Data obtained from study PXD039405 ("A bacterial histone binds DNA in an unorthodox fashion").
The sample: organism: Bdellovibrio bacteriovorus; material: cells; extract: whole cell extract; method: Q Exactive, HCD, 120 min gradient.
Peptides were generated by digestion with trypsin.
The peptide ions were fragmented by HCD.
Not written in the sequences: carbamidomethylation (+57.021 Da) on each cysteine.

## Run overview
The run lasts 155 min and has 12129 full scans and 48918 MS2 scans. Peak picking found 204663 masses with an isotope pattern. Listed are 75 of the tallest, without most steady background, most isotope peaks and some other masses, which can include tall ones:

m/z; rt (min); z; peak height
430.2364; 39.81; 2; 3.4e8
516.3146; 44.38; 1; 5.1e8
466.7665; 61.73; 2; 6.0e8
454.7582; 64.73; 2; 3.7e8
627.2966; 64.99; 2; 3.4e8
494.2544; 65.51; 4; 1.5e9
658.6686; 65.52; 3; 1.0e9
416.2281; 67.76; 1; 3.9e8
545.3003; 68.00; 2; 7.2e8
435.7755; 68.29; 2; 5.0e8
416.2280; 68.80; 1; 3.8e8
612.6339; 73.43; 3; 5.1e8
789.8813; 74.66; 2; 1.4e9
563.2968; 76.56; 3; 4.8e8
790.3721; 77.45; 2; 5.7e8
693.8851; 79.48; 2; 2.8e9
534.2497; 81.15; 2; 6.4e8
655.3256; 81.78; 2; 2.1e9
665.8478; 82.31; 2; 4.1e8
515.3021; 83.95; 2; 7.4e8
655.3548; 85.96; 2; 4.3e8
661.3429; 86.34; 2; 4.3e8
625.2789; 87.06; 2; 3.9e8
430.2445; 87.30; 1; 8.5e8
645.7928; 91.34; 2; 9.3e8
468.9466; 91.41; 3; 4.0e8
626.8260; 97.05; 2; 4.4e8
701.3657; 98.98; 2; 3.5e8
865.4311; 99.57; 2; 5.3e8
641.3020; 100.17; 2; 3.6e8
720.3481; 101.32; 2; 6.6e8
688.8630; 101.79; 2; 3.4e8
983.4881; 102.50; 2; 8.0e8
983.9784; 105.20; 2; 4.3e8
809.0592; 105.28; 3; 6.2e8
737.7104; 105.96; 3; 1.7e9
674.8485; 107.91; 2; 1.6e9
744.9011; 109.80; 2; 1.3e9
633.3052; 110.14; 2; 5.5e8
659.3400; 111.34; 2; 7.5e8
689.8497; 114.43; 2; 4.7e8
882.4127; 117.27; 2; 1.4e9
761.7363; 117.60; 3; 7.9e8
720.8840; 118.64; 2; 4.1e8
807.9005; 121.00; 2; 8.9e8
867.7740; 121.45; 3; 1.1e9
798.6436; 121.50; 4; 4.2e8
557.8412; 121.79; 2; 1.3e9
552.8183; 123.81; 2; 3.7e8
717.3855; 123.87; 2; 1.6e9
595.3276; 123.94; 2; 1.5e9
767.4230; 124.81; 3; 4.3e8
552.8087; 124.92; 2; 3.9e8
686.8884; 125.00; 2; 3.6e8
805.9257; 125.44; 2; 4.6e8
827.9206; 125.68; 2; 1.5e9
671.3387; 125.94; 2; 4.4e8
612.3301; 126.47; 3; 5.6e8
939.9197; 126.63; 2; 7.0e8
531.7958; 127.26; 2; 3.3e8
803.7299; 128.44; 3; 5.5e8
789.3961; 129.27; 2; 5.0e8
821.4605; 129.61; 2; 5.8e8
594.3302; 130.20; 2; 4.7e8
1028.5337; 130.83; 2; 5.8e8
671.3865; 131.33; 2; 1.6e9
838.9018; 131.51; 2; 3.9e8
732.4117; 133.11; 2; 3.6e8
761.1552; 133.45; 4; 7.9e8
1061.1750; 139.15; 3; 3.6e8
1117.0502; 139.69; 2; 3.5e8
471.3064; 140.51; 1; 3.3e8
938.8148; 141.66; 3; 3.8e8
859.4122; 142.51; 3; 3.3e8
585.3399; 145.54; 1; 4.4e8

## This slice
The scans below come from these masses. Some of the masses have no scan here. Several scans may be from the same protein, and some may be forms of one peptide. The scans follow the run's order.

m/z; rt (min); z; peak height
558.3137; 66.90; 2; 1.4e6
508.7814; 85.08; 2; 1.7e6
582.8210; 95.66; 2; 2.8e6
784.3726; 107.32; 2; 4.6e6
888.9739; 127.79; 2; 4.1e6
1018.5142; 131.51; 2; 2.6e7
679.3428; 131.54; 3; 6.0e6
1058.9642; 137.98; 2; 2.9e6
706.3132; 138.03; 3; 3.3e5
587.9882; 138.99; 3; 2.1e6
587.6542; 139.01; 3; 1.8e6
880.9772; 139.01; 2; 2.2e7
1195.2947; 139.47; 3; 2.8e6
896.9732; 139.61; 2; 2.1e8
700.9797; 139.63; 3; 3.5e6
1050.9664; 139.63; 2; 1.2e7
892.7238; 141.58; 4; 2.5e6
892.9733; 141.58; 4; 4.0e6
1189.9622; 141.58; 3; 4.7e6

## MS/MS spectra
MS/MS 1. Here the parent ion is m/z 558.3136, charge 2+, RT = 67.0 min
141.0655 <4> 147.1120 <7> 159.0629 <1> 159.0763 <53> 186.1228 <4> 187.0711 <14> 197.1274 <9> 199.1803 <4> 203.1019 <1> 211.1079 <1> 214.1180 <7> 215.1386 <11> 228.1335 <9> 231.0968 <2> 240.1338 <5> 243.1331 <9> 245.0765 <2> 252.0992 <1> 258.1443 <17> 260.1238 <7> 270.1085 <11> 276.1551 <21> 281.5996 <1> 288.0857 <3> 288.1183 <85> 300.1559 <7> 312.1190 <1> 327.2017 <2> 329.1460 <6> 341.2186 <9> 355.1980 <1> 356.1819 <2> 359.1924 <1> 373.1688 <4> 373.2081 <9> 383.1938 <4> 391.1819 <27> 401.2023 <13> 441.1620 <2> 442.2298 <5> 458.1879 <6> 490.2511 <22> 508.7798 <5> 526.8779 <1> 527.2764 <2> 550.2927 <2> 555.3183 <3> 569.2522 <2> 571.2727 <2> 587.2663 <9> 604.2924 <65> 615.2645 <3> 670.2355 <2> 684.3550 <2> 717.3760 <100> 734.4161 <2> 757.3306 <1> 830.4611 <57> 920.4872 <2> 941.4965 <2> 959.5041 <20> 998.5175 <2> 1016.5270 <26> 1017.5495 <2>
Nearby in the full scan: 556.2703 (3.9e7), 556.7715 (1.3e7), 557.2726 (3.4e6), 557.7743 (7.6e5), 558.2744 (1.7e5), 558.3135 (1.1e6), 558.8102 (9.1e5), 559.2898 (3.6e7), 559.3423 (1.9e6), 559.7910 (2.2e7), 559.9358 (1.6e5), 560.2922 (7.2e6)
What each peak is: no ion series assigned
Possible peptides: unassigned
Part of the spectrum fits: TGEIINVDEK [z=2] - y(1) 147.1120, b(2) 159.0763, y(2) 276.1551, b(3) 288.1183, y(3) 391.1819, b(4) 401.2023, y(4) 490.2511, y(5) 604.2924, y(6) 717.3760, y(7) 830.4611, y(8) 959.5041, y(9) 1016.5270

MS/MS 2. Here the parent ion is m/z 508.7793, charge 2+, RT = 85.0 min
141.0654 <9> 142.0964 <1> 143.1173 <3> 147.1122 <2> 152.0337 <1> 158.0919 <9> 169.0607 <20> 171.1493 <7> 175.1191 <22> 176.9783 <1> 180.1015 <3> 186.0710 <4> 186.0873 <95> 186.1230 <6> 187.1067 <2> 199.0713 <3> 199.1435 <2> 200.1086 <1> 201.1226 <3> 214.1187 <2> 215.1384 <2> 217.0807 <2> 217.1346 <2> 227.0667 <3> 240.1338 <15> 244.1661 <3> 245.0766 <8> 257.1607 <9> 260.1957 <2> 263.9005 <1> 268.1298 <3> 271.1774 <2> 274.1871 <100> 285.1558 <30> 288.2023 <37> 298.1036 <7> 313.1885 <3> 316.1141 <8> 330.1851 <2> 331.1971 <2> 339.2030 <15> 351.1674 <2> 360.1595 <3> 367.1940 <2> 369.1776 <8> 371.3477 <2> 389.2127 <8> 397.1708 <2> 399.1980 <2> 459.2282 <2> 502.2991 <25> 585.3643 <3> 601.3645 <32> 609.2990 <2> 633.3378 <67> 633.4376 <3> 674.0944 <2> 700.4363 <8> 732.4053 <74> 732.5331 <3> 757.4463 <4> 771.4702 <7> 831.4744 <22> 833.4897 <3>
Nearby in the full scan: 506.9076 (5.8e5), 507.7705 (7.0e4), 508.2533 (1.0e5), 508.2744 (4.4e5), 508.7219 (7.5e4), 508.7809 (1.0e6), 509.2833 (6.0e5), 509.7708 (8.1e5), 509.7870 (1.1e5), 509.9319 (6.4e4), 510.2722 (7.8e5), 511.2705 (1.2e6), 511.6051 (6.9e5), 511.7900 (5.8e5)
What each peak is:
ion	m/z
a(2)	158.0919
b(2)-NH3	169.0607
internal VV-CO	171.1493
y(1)	175.1191
b(2)	186.0873
internal NV-CO	186.1230
internal VV	199.1435
internal NV	214.1187
a(3)	257.1607
b(3)-NH3	268.1298
y(2)	274.1871
b(3)	285.1558
internal NVV	313.1885
internal VVM	330.1851
internal MID	360.1595
b(4)-NH3	367.1940
y(3)	389.2127
internal VMID	459.2282
y(4)	502.2991
y(5)	633.3378
y(6)	732.4053
y(7)	831.4744
Possible peptides:
1. ANVVMIDVR	almost certain

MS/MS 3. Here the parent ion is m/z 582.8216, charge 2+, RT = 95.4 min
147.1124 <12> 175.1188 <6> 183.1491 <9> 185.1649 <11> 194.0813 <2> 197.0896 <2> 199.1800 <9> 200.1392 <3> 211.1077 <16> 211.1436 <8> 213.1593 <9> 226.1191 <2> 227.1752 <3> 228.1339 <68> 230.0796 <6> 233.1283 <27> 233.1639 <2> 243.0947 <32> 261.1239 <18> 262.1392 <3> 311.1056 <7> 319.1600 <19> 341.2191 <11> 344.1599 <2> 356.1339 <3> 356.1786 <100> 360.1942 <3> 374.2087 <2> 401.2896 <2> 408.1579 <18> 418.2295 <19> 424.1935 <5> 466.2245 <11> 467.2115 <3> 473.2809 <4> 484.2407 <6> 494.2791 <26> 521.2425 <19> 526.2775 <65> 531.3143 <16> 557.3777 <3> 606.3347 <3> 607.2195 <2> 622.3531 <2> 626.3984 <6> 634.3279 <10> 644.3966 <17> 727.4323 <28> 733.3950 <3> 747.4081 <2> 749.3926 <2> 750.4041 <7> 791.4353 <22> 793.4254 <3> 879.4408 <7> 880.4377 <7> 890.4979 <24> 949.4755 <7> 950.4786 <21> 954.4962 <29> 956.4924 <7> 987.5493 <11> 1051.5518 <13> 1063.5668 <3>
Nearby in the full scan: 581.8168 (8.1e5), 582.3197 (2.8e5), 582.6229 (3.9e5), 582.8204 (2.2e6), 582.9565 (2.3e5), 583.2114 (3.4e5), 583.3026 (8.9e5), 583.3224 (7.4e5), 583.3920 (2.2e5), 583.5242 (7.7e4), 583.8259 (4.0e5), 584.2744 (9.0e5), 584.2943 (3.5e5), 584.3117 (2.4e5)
What each peak is:
ion	m/z
y(1)	147.1124
a(2)	183.1491
b(2)	211.1436
y(2)	262.1392
y(3)	319.1600
b(3)	374.2087
internal PYM(+15.99)	408.1579
y(4)	418.2295
internal M(+15.99)IIV	473.2809
y(9)-CH4SO^2	494.2791
b(4)	521.2425
y(9)^2	526.2775
y(5)	531.3143
a(5)	606.3347
b(5)	634.3279
y(6)	644.3966
y(7)-CH4SO	727.4323
internal PYM(+15.99)IIV	733.3950
b(6)	747.4081
y(7)	791.4353
y(8)-CH4SO	890.4979
y(8)	954.4962
y(9)-CH4SO	987.5493
y(9)	1051.5518
Possible peptides:
1. IPYM(+15.99)IIVGDK	almost certain

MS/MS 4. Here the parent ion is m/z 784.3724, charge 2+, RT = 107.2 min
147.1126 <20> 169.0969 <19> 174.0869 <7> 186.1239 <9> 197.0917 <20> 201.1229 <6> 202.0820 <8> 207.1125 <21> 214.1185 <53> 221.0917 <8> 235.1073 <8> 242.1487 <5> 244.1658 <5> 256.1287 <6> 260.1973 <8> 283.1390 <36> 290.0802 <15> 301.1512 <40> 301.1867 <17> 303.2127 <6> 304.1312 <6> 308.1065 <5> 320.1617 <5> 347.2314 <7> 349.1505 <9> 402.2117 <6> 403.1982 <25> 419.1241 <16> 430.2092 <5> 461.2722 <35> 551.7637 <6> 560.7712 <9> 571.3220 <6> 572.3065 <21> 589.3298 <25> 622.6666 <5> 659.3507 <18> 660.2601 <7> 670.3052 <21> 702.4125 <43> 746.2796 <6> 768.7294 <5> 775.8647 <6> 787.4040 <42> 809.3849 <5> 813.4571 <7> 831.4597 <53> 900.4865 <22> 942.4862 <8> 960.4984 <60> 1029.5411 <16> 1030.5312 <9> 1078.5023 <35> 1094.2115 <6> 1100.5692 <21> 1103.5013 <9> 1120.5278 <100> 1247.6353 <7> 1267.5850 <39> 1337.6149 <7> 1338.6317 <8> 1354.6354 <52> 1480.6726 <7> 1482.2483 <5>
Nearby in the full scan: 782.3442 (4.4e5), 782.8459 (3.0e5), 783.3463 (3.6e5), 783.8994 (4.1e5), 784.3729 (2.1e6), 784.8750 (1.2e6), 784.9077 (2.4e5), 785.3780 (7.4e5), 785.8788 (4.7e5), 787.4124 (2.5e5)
What each peak is:
ion	m/z
y(1)	147.1126
internal NS-CO	174.0869
a(2)	186.1239
b(2)-NH3	197.0917
internal SL	201.1229
internal NS	202.0820
internal SF-CO	207.1125
b(2)	214.1185
internal SF	235.1073
internal LQ	242.1487
y(2)	260.1973
b(3)-H2O	283.1390
internal CE	290.0802
b(3)	301.1512
internal FC	308.1065
y(3)	347.2314
internal NSF	349.1505
internal CEE	419.1241
b(4)-H2O	430.2092
y(4)	461.2722
y(9)-H2O^2	551.7637
y(9)^2	560.7712
y(5)-H2O	571.3220
y(5)-NH3	572.3065
y(5)	589.3298
y(6)	702.4125
parent-NH3^2	775.8647
y(7)-H2O	813.4571
y(7)	831.4597
y(8)-H2O	942.4862
y(8)	960.4984
y(9)-NH3	1103.5013
y(9)	1120.5278
y(10)	1267.5850
y(11)-NH3	1337.6149
y(11)	1354.6354
Possible peptides:
1. VNSFCEELQNSLK	almost certain

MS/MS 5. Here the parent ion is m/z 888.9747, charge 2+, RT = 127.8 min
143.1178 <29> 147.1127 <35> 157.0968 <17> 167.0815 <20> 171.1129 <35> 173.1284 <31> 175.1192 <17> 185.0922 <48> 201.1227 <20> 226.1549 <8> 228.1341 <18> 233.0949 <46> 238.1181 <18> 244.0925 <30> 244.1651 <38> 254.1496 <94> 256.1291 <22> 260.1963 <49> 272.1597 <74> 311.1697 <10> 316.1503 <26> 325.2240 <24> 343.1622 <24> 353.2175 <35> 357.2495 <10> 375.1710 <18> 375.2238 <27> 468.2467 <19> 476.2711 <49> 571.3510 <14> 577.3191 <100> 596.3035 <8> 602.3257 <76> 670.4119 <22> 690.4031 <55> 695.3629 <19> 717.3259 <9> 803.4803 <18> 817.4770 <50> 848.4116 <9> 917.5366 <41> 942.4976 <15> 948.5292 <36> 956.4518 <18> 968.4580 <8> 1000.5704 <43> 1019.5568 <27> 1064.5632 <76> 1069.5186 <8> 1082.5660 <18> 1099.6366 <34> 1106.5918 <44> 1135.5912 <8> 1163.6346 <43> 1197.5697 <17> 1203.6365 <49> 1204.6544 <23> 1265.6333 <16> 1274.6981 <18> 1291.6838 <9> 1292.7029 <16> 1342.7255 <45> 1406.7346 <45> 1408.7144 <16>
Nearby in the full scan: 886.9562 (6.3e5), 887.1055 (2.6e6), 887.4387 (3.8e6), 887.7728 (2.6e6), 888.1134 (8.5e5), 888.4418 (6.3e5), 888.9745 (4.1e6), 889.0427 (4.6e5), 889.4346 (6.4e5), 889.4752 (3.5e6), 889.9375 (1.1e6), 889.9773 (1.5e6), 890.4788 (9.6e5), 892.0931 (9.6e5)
What each peak is:
ion	m/z
a(2)	143.1178
y(1)	147.1127
b(2)	171.1129
internal TV-CO	173.1284
internal TV	201.1227
internal QV	228.1341
internal DQ	244.0925
a(3)	244.1651
b(3)-H2O	254.1496
y(2)	260.1963
b(3)	272.1597
internal TVD	316.1503
internal VDQ	343.1622
b(4)-H2O	353.2175
internal QVM(+15.99)	375.1710
y(3)	375.2238
b(5)-H2O	468.2467
y(4)	476.2711
y(5)	577.3191
b(6)-H2O	596.3035
y(6)	690.4031
y(7)	803.4803
y(8)	917.5366
b(9)-H2O	956.4518
y(9)-CH4SO	1000.5704
y(9)	1064.5632
y(10)-CH4SO	1099.6366
y(10)	1163.6346
y(11)	1291.6838
y(12)-CH4SO	1342.7255
Possible peptides:
1. GLTVDQVM(+15.99)NLITTDIK	almost certain

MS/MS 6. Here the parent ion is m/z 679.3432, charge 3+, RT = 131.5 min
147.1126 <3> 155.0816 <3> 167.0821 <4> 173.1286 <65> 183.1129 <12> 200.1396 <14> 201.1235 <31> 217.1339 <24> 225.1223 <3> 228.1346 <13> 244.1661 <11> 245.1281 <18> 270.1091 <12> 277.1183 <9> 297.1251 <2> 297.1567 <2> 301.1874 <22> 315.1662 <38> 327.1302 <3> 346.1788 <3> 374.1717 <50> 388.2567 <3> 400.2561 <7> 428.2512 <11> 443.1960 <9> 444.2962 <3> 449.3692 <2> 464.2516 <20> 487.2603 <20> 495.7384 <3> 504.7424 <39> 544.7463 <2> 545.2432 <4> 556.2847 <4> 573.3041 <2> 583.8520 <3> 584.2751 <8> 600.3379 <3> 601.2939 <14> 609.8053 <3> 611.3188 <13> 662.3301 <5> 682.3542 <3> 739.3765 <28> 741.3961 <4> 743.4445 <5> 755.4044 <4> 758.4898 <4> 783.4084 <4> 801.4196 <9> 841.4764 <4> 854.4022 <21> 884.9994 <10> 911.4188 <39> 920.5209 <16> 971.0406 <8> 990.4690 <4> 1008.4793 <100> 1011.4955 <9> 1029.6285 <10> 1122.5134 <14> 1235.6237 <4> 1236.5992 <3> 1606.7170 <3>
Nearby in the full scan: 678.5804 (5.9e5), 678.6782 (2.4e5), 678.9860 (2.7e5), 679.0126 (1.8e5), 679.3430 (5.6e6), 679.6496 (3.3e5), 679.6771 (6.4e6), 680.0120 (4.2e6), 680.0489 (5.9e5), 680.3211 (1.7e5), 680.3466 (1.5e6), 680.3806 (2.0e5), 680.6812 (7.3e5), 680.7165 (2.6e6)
What each peak is:
ion	m/z
y(1)	147.1126
internal PG	155.0816
a(2)	173.1286
b(2)-H2O	183.1129
internal LN-CO	200.1396
b(2)	201.1235
internal PF-CO	217.1339
internal LN	228.1346
y(2)	244.1661
internal PF	245.1281
internal PGD	270.1091
internal FE	277.1183
b(3)-H2O	297.1567
y(3)	301.1874
b(3)	315.1662
internal PGDG	327.1302
internal PFE	374.1717
a(4)	400.2561
b(4)	428.2512
y(4)	464.2516
y(10)-H2O^2	495.7384
y(10)^2	504.7424
internal PFELN	601.2939
y(5)	611.3188
y(6)	682.3542
y(7)	739.3765
b(7)-H2O	783.4084
b(7)	801.4196
y(8)	854.4022
y(9)	911.4188
y(10)-H2O	990.4690
y(10)	1008.4793
y(11)	1122.5134
Possible peptides:
1. SLNLPFELNPGDGAFYGPK	almost certain

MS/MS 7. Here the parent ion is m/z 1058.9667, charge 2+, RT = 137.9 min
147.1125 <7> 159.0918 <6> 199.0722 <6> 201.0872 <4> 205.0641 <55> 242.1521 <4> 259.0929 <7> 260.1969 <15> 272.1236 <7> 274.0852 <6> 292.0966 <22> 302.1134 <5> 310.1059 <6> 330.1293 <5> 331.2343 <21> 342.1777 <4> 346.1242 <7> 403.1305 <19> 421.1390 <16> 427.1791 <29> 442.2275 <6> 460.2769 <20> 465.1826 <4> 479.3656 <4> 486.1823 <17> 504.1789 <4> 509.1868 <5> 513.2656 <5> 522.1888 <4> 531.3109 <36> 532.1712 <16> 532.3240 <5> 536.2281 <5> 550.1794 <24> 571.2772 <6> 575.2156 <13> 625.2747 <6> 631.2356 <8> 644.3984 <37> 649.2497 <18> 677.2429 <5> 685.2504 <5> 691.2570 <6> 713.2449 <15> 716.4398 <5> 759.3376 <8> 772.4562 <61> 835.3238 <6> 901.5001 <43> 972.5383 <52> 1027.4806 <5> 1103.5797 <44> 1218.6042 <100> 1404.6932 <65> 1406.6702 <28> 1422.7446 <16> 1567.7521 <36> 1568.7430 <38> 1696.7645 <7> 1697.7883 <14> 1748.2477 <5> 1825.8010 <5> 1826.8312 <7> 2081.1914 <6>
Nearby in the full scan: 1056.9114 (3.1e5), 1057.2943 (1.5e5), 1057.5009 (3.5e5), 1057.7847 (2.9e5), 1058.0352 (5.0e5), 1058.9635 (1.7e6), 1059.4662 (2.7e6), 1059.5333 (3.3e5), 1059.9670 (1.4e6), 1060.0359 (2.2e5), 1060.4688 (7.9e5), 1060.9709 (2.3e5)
What each peak is:
ion	m/z
y(1)	147.1125
Imm-W	159.0918
internal AE	201.0872
b(2)	205.0641
internal GAL	242.1521
internal EE	259.0929
y(2)	260.1969
internal AEA	272.1236
b(3)-H2O	274.0852
b(3)	292.0966
internal WD	302.1134
y(3)	331.2343
internal SEE	346.1242
b(4)-H2O	403.1305
b(4)	421.1390
y(4)	460.2769
b(5)-CH4SO	486.1823
internal SEEY	509.1868
a(5)	522.1888
y(5)	531.3109
b(5)-H2O	532.1712
b(5)	550.1794
y(6)	644.3984
b(6)-CH4SO	649.2497
a(6)	685.2504
b(6)	713.2449
y(8)	772.4562
b(7)-CH4SO	835.3238
y(9)	901.5001
y(10)	972.5383
y(11)	1103.5797
y(12)	1218.6042
y(13)	1404.6932
y(14)	1567.7521
y(14) 13C	1568.7430
Possible peptides:
1. M(+15.99)GSEEYWDMAEGALAEALK	almost certain

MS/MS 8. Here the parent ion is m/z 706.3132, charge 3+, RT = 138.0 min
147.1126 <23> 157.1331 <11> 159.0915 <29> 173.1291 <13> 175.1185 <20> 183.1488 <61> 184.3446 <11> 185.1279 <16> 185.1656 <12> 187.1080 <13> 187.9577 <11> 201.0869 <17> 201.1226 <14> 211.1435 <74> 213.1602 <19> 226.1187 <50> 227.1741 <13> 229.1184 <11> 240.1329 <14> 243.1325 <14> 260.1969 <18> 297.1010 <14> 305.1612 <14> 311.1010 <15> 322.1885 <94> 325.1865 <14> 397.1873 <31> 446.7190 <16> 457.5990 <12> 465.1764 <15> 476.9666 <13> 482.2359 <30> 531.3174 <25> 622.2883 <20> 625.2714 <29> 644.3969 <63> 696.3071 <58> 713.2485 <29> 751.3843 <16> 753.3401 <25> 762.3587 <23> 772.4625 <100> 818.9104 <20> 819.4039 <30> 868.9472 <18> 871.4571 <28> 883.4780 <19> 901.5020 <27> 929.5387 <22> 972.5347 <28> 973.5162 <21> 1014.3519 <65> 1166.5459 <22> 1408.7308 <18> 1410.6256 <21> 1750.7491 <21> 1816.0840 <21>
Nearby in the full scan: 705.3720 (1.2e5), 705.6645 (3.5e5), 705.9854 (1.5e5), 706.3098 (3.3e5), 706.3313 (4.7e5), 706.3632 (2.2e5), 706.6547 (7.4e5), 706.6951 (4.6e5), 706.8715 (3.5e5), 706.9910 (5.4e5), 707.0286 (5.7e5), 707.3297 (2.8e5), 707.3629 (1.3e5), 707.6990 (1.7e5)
The same neutral mass as scan 7, at another charge and at about the same time. The peaks in common include scan 7's b(6), y(1), y(2), y(5), y(6), y(8), y(9) and y(10).
What each peak is:
ion	m/z
y(1)	147.1126
Imm-W	159.0915
y(2)	260.1969
internal YWD	465.1764
y(5)	531.3174
y(6)	644.3969
b(6)	713.2485
y(8)	772.4625
y(9)-H2O	883.4780
y(9)	901.5020
y(10)	972.5347
b(8)	1014.3519
Possible peptides:
1. M(+15.99)GSEEYWDMAEGALAEALK	highly likely

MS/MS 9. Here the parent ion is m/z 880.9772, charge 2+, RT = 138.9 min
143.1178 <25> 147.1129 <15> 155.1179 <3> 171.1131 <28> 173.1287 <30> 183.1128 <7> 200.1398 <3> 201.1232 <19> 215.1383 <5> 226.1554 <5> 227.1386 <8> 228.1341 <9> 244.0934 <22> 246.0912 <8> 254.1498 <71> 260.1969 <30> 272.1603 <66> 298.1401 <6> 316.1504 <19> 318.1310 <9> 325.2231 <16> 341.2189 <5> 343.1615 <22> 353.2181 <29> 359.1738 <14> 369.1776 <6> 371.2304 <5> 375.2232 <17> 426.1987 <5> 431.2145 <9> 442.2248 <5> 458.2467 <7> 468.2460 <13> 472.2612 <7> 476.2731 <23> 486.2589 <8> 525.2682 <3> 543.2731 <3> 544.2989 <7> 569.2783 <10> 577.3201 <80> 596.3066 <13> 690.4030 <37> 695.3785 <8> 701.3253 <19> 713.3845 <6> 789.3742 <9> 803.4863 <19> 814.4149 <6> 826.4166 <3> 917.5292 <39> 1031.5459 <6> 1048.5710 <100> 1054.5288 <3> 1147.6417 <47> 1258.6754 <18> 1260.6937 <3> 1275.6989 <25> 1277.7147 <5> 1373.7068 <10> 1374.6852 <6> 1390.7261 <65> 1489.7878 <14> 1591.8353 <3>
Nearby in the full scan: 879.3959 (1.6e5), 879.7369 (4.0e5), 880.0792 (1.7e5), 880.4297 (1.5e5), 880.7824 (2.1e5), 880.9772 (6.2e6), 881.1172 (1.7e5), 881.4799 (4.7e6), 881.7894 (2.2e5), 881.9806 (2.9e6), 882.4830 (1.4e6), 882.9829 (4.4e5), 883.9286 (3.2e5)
Against scan 5, this peptide measures about 15.99 Da lighter. The peaks in common include scan 5's y(1), y(2), y(3), y(4), y(5), y(6), y(7) and y(8). Moved by the same mass: scan 5's y(9) to 1048.5710, y(10) to 1147.6417, y(11) to 1275.6989.
What each peak is:
ion	m/z
a(2)	143.1178
y(1)	147.1129
b(2)	171.1131
internal TV-CO	173.1287
internal TV-H2O	183.1128
internal QV-CO	200.1398
internal TV	201.1232
internal LT	215.1383
internal QV	228.1341
internal DQ	244.0934
internal MN	246.0912
b(3)-H2O	254.1498
y(2)	260.1969
b(3)	272.1603
internal TVD-H2O	298.1401
internal TVD	316.1504
internal TTD	318.1310
internal NLI	341.2189
internal VDQ	343.1615
b(4)-H2O	353.2181
internal QVM	359.1738
b(4)	371.2304
y(3)	375.2232
internal ITTD	431.2145
internal VMNL	458.2467
b(5)-H2O	468.2460
internal MNLI	472.2612
y(4)	476.2731
b(5)	486.2589
y(5)	577.3201
b(6)-H2O	596.3066
y(6)	690.4030
b(7)-H2O	695.3785
b(7)	713.3845
y(7)	803.4863
b(8)-H2O	826.4166
y(8)	917.5292
y(9)-NH3	1031.5459
y(9)	1048.5710
b(10)-NH3	1054.5288
y(10)	1147.6417
y(11)-NH3	1258.6754
y(11)	1275.6989
y(12)-NH3	1373.7068
y(12)	1390.7261
y(13)	1489.7878
Possible peptides:
1. GLTVDQVMNLITTDIK	almost certain

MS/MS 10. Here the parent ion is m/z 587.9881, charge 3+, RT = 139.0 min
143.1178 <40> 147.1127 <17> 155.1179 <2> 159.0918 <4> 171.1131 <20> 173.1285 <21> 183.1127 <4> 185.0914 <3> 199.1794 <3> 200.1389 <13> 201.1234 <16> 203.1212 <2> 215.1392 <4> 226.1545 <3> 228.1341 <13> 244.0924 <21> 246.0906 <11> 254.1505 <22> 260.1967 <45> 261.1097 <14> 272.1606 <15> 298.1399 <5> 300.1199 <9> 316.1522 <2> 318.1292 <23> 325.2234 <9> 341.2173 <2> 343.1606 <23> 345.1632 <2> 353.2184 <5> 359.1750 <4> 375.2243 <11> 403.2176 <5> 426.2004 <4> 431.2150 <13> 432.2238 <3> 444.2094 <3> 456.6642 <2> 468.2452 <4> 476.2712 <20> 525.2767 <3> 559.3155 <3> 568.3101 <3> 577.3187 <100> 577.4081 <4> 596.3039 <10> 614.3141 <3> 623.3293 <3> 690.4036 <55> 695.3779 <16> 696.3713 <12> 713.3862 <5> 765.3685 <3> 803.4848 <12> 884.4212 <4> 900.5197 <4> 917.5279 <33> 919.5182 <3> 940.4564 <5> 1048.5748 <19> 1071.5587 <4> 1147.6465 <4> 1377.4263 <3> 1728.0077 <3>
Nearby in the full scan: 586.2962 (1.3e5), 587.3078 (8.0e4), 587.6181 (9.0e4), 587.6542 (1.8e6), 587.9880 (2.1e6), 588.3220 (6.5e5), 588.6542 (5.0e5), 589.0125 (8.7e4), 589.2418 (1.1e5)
What each peak is:
ion	m/z
a(2)	143.1178
y(1)	147.1127
b(2)	171.1131
internal TV-CO	173.1285
internal TV-H2O	183.1127
internal QV-CO	200.1389
internal TV	201.1234
internal LT	215.1392
internal QV	228.1341
internal DQ	244.0924
internal MN	246.0906
b(3)-H2O	254.1505
y(2)	260.1967
b(3)	272.1606
internal TVD-H2O	298.1399
internal TTD-H2O	300.1199
internal TVD	316.1522
internal TTD	318.1292
internal NLI	341.2173
internal VDQ	343.1606
b(4)-H2O	353.2184
internal QVM	359.1750
y(3)	375.2243
internal ITTD	431.2150
internal TVDQ	444.2094
b(5)-H2O	468.2452
y(4)	476.2712
y(5)	577.3187
b(6)-H2O	596.3039
b(6)	614.3141
y(6)	690.4036
b(7)-H2O	695.3779
b(7)	713.3862
y(7)	803.4848
y(8)	917.5279
b(9)-H2O	940.4564
y(9)	1048.5748
b(10)	1071.5587
y(10)	1147.6465
Possible peptides:
1. GLTVDQVMNLITTDIK selected as M+1	almost certain

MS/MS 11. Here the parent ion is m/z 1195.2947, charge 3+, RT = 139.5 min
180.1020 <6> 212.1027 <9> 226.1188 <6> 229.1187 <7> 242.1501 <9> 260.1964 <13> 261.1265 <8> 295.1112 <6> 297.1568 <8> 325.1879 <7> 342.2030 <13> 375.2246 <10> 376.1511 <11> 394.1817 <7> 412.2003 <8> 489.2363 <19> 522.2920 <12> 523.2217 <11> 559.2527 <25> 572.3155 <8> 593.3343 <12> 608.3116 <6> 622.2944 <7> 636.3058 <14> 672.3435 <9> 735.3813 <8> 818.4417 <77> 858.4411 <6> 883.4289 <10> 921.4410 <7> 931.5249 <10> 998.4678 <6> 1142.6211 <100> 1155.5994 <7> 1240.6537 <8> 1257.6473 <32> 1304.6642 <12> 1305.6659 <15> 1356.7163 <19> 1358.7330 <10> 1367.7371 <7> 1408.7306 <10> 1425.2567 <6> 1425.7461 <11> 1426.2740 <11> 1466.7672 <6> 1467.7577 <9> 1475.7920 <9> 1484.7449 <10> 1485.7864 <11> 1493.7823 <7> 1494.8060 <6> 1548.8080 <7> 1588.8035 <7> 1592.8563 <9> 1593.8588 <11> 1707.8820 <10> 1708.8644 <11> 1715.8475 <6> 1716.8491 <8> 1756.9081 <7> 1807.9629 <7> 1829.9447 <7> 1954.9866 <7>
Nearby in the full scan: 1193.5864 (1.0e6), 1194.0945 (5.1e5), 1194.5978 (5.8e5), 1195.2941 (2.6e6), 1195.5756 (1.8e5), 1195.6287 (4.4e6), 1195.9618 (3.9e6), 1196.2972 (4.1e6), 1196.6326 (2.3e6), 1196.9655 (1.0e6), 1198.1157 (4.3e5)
What each peak is:
ion	m/z
internal PN	212.1027
internal PQ	226.1188
b(2)	229.1187
internal QL	242.1501
y(2)	260.1964
internal IM(+15.99)	261.1265
internal M(+15.99)F	295.1112
internal PQA	297.1568
internal PNL	325.1879
b(3)	342.2030
y(3)	375.2246
internal DIM(+15.99)	376.1511
internal M(+15.99)FV	394.1817
internal PWQ	412.2003
b(4)	489.2363
y(4)	522.2920
internal DIM(+15.99)F	523.2217
internal PQAFD	559.2527
y(5)	593.3343
a(5)	608.3116
b(5)	636.3058
b(6)	735.3813
y(7)	818.4417
b(14)^2	858.4411
b(8)	921.4410
y(8)	931.5249
y(10)	1142.6211
b(20)-NH3^2	1155.5994
y(11)	1257.6473
b(11)	1304.6642
b(11) 13C	1305.6659
y(12)	1356.7163
y(24)-H2O^2	1358.7330
y(24)^2	1367.7371
y(25)^2	1425.2567
y(25)^2 13C	1425.7461
y(13)-H2O	1466.7672
y(13)-NH3	1467.7577
b(14)	1715.8475
b(14) 13C	1716.8491
Possible peptides:
1. LDIM(+15.99)FVDALNRPWQLGTLQVDPNLPQAFDLK	almost certain

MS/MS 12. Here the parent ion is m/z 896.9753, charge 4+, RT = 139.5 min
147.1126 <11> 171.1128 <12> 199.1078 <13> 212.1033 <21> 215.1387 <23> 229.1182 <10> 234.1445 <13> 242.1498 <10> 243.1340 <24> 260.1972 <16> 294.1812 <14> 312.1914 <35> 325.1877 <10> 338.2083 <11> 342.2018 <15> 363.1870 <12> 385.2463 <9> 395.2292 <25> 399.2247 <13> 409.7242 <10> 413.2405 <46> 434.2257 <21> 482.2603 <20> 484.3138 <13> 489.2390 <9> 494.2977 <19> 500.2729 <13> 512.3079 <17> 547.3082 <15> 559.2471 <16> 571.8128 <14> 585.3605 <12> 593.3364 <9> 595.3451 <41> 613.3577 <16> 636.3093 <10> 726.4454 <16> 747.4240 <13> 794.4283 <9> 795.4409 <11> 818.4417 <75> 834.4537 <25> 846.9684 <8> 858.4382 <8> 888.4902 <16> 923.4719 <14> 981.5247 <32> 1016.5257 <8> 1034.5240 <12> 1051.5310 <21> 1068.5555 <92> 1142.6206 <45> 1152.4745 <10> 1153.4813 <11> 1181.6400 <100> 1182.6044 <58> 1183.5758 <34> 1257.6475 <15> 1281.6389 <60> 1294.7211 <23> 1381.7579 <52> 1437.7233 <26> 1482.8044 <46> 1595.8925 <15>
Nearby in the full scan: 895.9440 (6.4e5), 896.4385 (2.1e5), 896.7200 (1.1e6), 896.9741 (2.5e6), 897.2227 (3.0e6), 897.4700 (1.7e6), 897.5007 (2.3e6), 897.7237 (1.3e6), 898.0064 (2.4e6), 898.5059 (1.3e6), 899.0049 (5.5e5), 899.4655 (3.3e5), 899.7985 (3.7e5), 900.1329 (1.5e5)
What each peak is:
ion	m/z
y(1)	147.1126
b(2)	229.1182
y(2)	260.1972
b(3)	342.2018
y(7)^2	409.7242
b(4)	489.2390
y(10)^2	571.8128
y(5)	593.3364
b(5)	636.3093
y(7)	818.4417
b(14)^2	858.4382
y(23)^3	888.4902
b(9)	1034.5240
y(10)	1142.6206
y(11)	1257.6475
Possible peptides:
1. LDIM(+15.99)FVDALNRPWQLGTLQVDPNLPQAFDLK selected as M+1	highly likely

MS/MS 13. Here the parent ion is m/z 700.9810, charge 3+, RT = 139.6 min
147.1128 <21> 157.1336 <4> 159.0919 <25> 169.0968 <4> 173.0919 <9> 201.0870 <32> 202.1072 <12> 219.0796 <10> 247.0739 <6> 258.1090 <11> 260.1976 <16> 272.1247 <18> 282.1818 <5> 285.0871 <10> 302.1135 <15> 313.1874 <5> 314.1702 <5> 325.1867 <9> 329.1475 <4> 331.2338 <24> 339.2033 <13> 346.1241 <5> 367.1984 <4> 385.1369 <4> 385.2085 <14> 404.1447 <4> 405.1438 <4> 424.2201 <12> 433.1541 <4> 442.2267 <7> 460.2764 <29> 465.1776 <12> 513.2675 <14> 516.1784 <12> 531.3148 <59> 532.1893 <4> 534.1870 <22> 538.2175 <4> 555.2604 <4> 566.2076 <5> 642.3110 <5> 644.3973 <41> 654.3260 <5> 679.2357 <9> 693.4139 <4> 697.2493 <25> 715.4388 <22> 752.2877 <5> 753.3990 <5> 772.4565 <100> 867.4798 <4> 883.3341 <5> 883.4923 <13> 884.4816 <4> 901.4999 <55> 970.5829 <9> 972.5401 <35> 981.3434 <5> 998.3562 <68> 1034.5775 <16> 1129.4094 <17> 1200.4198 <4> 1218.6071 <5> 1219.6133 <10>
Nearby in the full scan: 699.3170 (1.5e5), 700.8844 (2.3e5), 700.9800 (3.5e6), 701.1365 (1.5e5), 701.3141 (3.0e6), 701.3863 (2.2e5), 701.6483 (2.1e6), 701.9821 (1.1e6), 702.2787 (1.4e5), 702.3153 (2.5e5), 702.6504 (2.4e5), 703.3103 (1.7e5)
Relative to scan 8, this peptide measures about 16.00 Da lighter. Recurring here: scan 8's y(1), y(2), y(5), y(6), y(8), y(9) and y(10). Moved by the same mass: that scan's b(6) to 697.2493, b(8) to 998.3562.
What each peak is:
ion	m/z
y(1)	147.1128
Imm-W	159.0919
internal AE-CO	173.0919
internal AE	201.0870
internal DM-CO	219.0796
internal DM	247.0739
internal AEG	258.1090
y(2)	260.1976
internal AEA	272.1247
internal WD	302.1135
internal GALA	313.1874
internal LAE	314.1702
internal AEGA	329.1475
y(3)	331.2338
internal SEE	346.1241
internal ALAE	385.2085
b(4)	405.1438
internal WDM	433.1541
y(4)	460.2764
internal YWD	465.1776
b(5)-H2O	516.1784
y(5)	531.3148
b(5)	534.1870
y(6)	644.3973
b(6)-H2O	679.2357
b(6)	697.2493
y(7)	715.4388
y(8)	772.4565
b(7)	883.3341
y(9)-H2O	883.4923
y(9)	901.4999
y(10)	972.5401
b(8)	998.3562
y(12)	1218.6071
Possible peptides:
1. MGSEEYWDMAEGALAEALK	almost certain

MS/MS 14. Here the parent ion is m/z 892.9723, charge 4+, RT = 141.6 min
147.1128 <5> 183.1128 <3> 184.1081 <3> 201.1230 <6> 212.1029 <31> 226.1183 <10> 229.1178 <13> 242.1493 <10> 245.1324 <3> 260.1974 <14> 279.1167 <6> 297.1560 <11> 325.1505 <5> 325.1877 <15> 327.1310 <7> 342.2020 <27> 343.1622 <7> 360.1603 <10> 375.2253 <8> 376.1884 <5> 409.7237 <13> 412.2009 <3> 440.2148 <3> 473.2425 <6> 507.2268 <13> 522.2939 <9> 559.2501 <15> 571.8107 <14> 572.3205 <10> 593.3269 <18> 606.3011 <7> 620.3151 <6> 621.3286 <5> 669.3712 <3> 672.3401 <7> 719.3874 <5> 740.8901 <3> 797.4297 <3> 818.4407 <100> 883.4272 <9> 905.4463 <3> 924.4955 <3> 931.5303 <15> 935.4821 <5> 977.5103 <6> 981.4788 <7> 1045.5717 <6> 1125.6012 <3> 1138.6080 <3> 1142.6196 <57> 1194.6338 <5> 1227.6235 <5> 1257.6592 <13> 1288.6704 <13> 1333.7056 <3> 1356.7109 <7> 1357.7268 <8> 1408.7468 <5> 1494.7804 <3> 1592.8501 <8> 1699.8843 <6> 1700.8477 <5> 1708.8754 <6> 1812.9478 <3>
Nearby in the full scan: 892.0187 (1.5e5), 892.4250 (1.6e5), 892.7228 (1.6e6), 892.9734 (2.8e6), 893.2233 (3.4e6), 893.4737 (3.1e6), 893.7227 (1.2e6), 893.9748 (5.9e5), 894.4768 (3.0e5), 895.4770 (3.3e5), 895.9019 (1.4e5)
What each peak is:
ion	m/z
y(1)	147.1128
internal PN-CO	184.1081
a(2)	201.1230
internal PN	212.1029
internal PQ	226.1183
b(2)	229.1178
internal QL	242.1493
internal IM	245.1324
y(2)	260.1974
internal MF	279.1167
internal PQA	297.1560
internal PNL	325.1877
internal DPN	327.1310
b(3)	342.2020
internal QVD	343.1622
internal DIM	360.1603
y(3)	375.2253
internal FDL	376.1884
y(7)^2	409.7237
internal PWQ	412.2009
internal QVDP	440.2148
b(4)	473.2425
internal DIMF	507.2268
y(4)	522.2939
internal PQAFD	559.2501
y(10)^2	571.8107
y(5)	593.3269
b(5)	620.3151
internal PQAFDL	672.3401
b(6)	719.3874
y(7)	818.4407
b(8)	905.4463
y(8)	931.5303
b(16)^2	935.4821
b(17)-NH3^2	977.5103
y(9)	1045.5717
y(10)-NH3	1125.6012
y(10)	1142.6196
y(11)	1257.6592
b(11)	1288.6704
y(12)	1356.7109
b(14)	1699.8843
b(15)	1812.9478
Possible peptides:
1. LDIMFVDALNRPWQLGTLQVDPNLPQAFDLK selected as M+1	almost certain

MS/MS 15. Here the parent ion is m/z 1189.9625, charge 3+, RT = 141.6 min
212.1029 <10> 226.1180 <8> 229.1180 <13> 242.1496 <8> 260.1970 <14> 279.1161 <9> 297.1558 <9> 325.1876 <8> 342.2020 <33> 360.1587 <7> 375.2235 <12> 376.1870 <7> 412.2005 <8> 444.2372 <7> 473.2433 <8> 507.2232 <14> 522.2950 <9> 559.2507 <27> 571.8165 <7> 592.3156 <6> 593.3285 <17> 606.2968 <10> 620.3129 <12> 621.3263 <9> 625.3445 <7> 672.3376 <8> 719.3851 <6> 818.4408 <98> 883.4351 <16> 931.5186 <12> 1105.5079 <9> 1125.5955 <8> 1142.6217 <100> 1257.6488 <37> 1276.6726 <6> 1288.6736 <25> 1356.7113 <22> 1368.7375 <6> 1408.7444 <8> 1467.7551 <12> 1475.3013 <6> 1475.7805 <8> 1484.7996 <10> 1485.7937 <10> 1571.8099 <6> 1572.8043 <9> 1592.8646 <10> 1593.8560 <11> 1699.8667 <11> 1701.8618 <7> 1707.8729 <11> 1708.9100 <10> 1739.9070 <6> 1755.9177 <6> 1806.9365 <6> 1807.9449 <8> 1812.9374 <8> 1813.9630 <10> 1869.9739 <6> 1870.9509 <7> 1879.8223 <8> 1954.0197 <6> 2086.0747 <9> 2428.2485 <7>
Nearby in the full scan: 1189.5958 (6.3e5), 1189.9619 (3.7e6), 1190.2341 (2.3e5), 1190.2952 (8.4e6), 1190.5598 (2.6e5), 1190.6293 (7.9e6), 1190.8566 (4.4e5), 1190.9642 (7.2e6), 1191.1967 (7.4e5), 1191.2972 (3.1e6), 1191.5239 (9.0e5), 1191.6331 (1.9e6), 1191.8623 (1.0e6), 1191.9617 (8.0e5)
Compared with scan 11, this peptide measures about 16.00 Da lighter. Shared peaks include that scan's y(3), y(4), y(5), y(7), y(8), y(10), y(11) and y(12). Moved by the same mass: scan 11's b(4) to 473.2433, b(5) to 620.3129, b(6) to 719.3851, b(11) to 1288.6736, b(14) to 1699.8667.
What each peak is:
ion	m/z
internal PN	212.1029
internal PQ	226.1180
b(2)	229.1180
internal QL	242.1496
y(2)	260.1970
internal MF	279.1161
internal PQA	297.1558
internal PNL	325.1876
b(3)	342.2020
internal DIM	360.1587
y(3)	375.2235
internal FDL	376.1870
internal PWQ	412.2005
b(4)	473.2433
y(4)	522.2950
internal PQAFD	559.2507
y(10)^2	571.8165
a(5)	592.3156
y(5)	593.3285
b(5)	620.3129
internal PQAFDL	672.3376
b(6)	719.3851
y(7)	818.4408
y(8)	931.5186
y(10)-NH3	1125.5955
y(10)	1142.6217
y(11)	1257.6488
b(11)	1288.6736
y(12)	1356.7113
y(13)-NH3	1467.7551
b(13)	1571.8099
b(13) 13C	1572.8043
b(14)	1699.8667
y(16)	1755.9177
b(15)	1812.9374
b(16)	1869.9739
Possible peptides:
1. LDIMFVDALNRPWQLGTLQVDPNLPQAFDLK	almost certain

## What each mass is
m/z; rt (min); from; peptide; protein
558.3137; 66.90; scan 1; not assigned; -
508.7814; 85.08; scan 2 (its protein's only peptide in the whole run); ANVVMIDVR; Rhodanese-related sulfurtransferases (Q6MHJ2) (rests on one peptide)
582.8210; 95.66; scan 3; IPYM(+15.99)IIVGDK; thrS
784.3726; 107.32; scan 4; VNSFCEELQNSLK; thrS
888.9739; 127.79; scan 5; GLTVDQVM(+15.99)NLITTDIK; thrS
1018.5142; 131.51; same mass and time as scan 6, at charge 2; SLNLPFELNPGDGAFYGPK; thrS
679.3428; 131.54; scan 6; SLNLPFELNPGDGAFYGPK; thrS
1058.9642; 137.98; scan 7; M(+15.99)GSEEYWDMAEGALAEALK; thrS
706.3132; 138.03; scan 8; M(+15.99)GSEEYWDMAEGALAEALK; thrS
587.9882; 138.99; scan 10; GLTVDQVMNLITTDIK selected as M+1; thrS
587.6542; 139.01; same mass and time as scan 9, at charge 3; GLTVDQVMNLITTDIK; thrS
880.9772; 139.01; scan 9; GLTVDQVMNLITTDIK; thrS
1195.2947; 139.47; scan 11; LDIM(+15.99)FVDALNRPWQLGTLQVDPNLPQAFDLK; thrS
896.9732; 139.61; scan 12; LDIM(+15.99)FVDALNRPWQLGTLQVDPNLPQAFDLK selected as M+1; thrS
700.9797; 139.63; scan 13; MGSEEYWDMAEGALAEALK; thrS
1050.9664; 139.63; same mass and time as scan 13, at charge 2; MGSEEYWDMAEGALAEALK; thrS
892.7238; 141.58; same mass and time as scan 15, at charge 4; LDIMFVDALNRPWQLGTLQVDPNLPQAFDLK; thrS
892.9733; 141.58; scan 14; LDIMFVDALNRPWQLGTLQVDPNLPQAFDLK selected as M+1; thrS
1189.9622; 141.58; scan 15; LDIMFVDALNRPWQLGTLQVDPNLPQAFDLK; thrS

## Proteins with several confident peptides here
- Scans 3, 4, 5, 6, 7, 8, 9, 10, 11, 12, 13, 14 and 15: 6 peptides of Threonine--tRNA ligase (thrS, Q6MML0). These scans cover residues 436-504, 559-571, 598-607 and 626-641 of its 656 residues.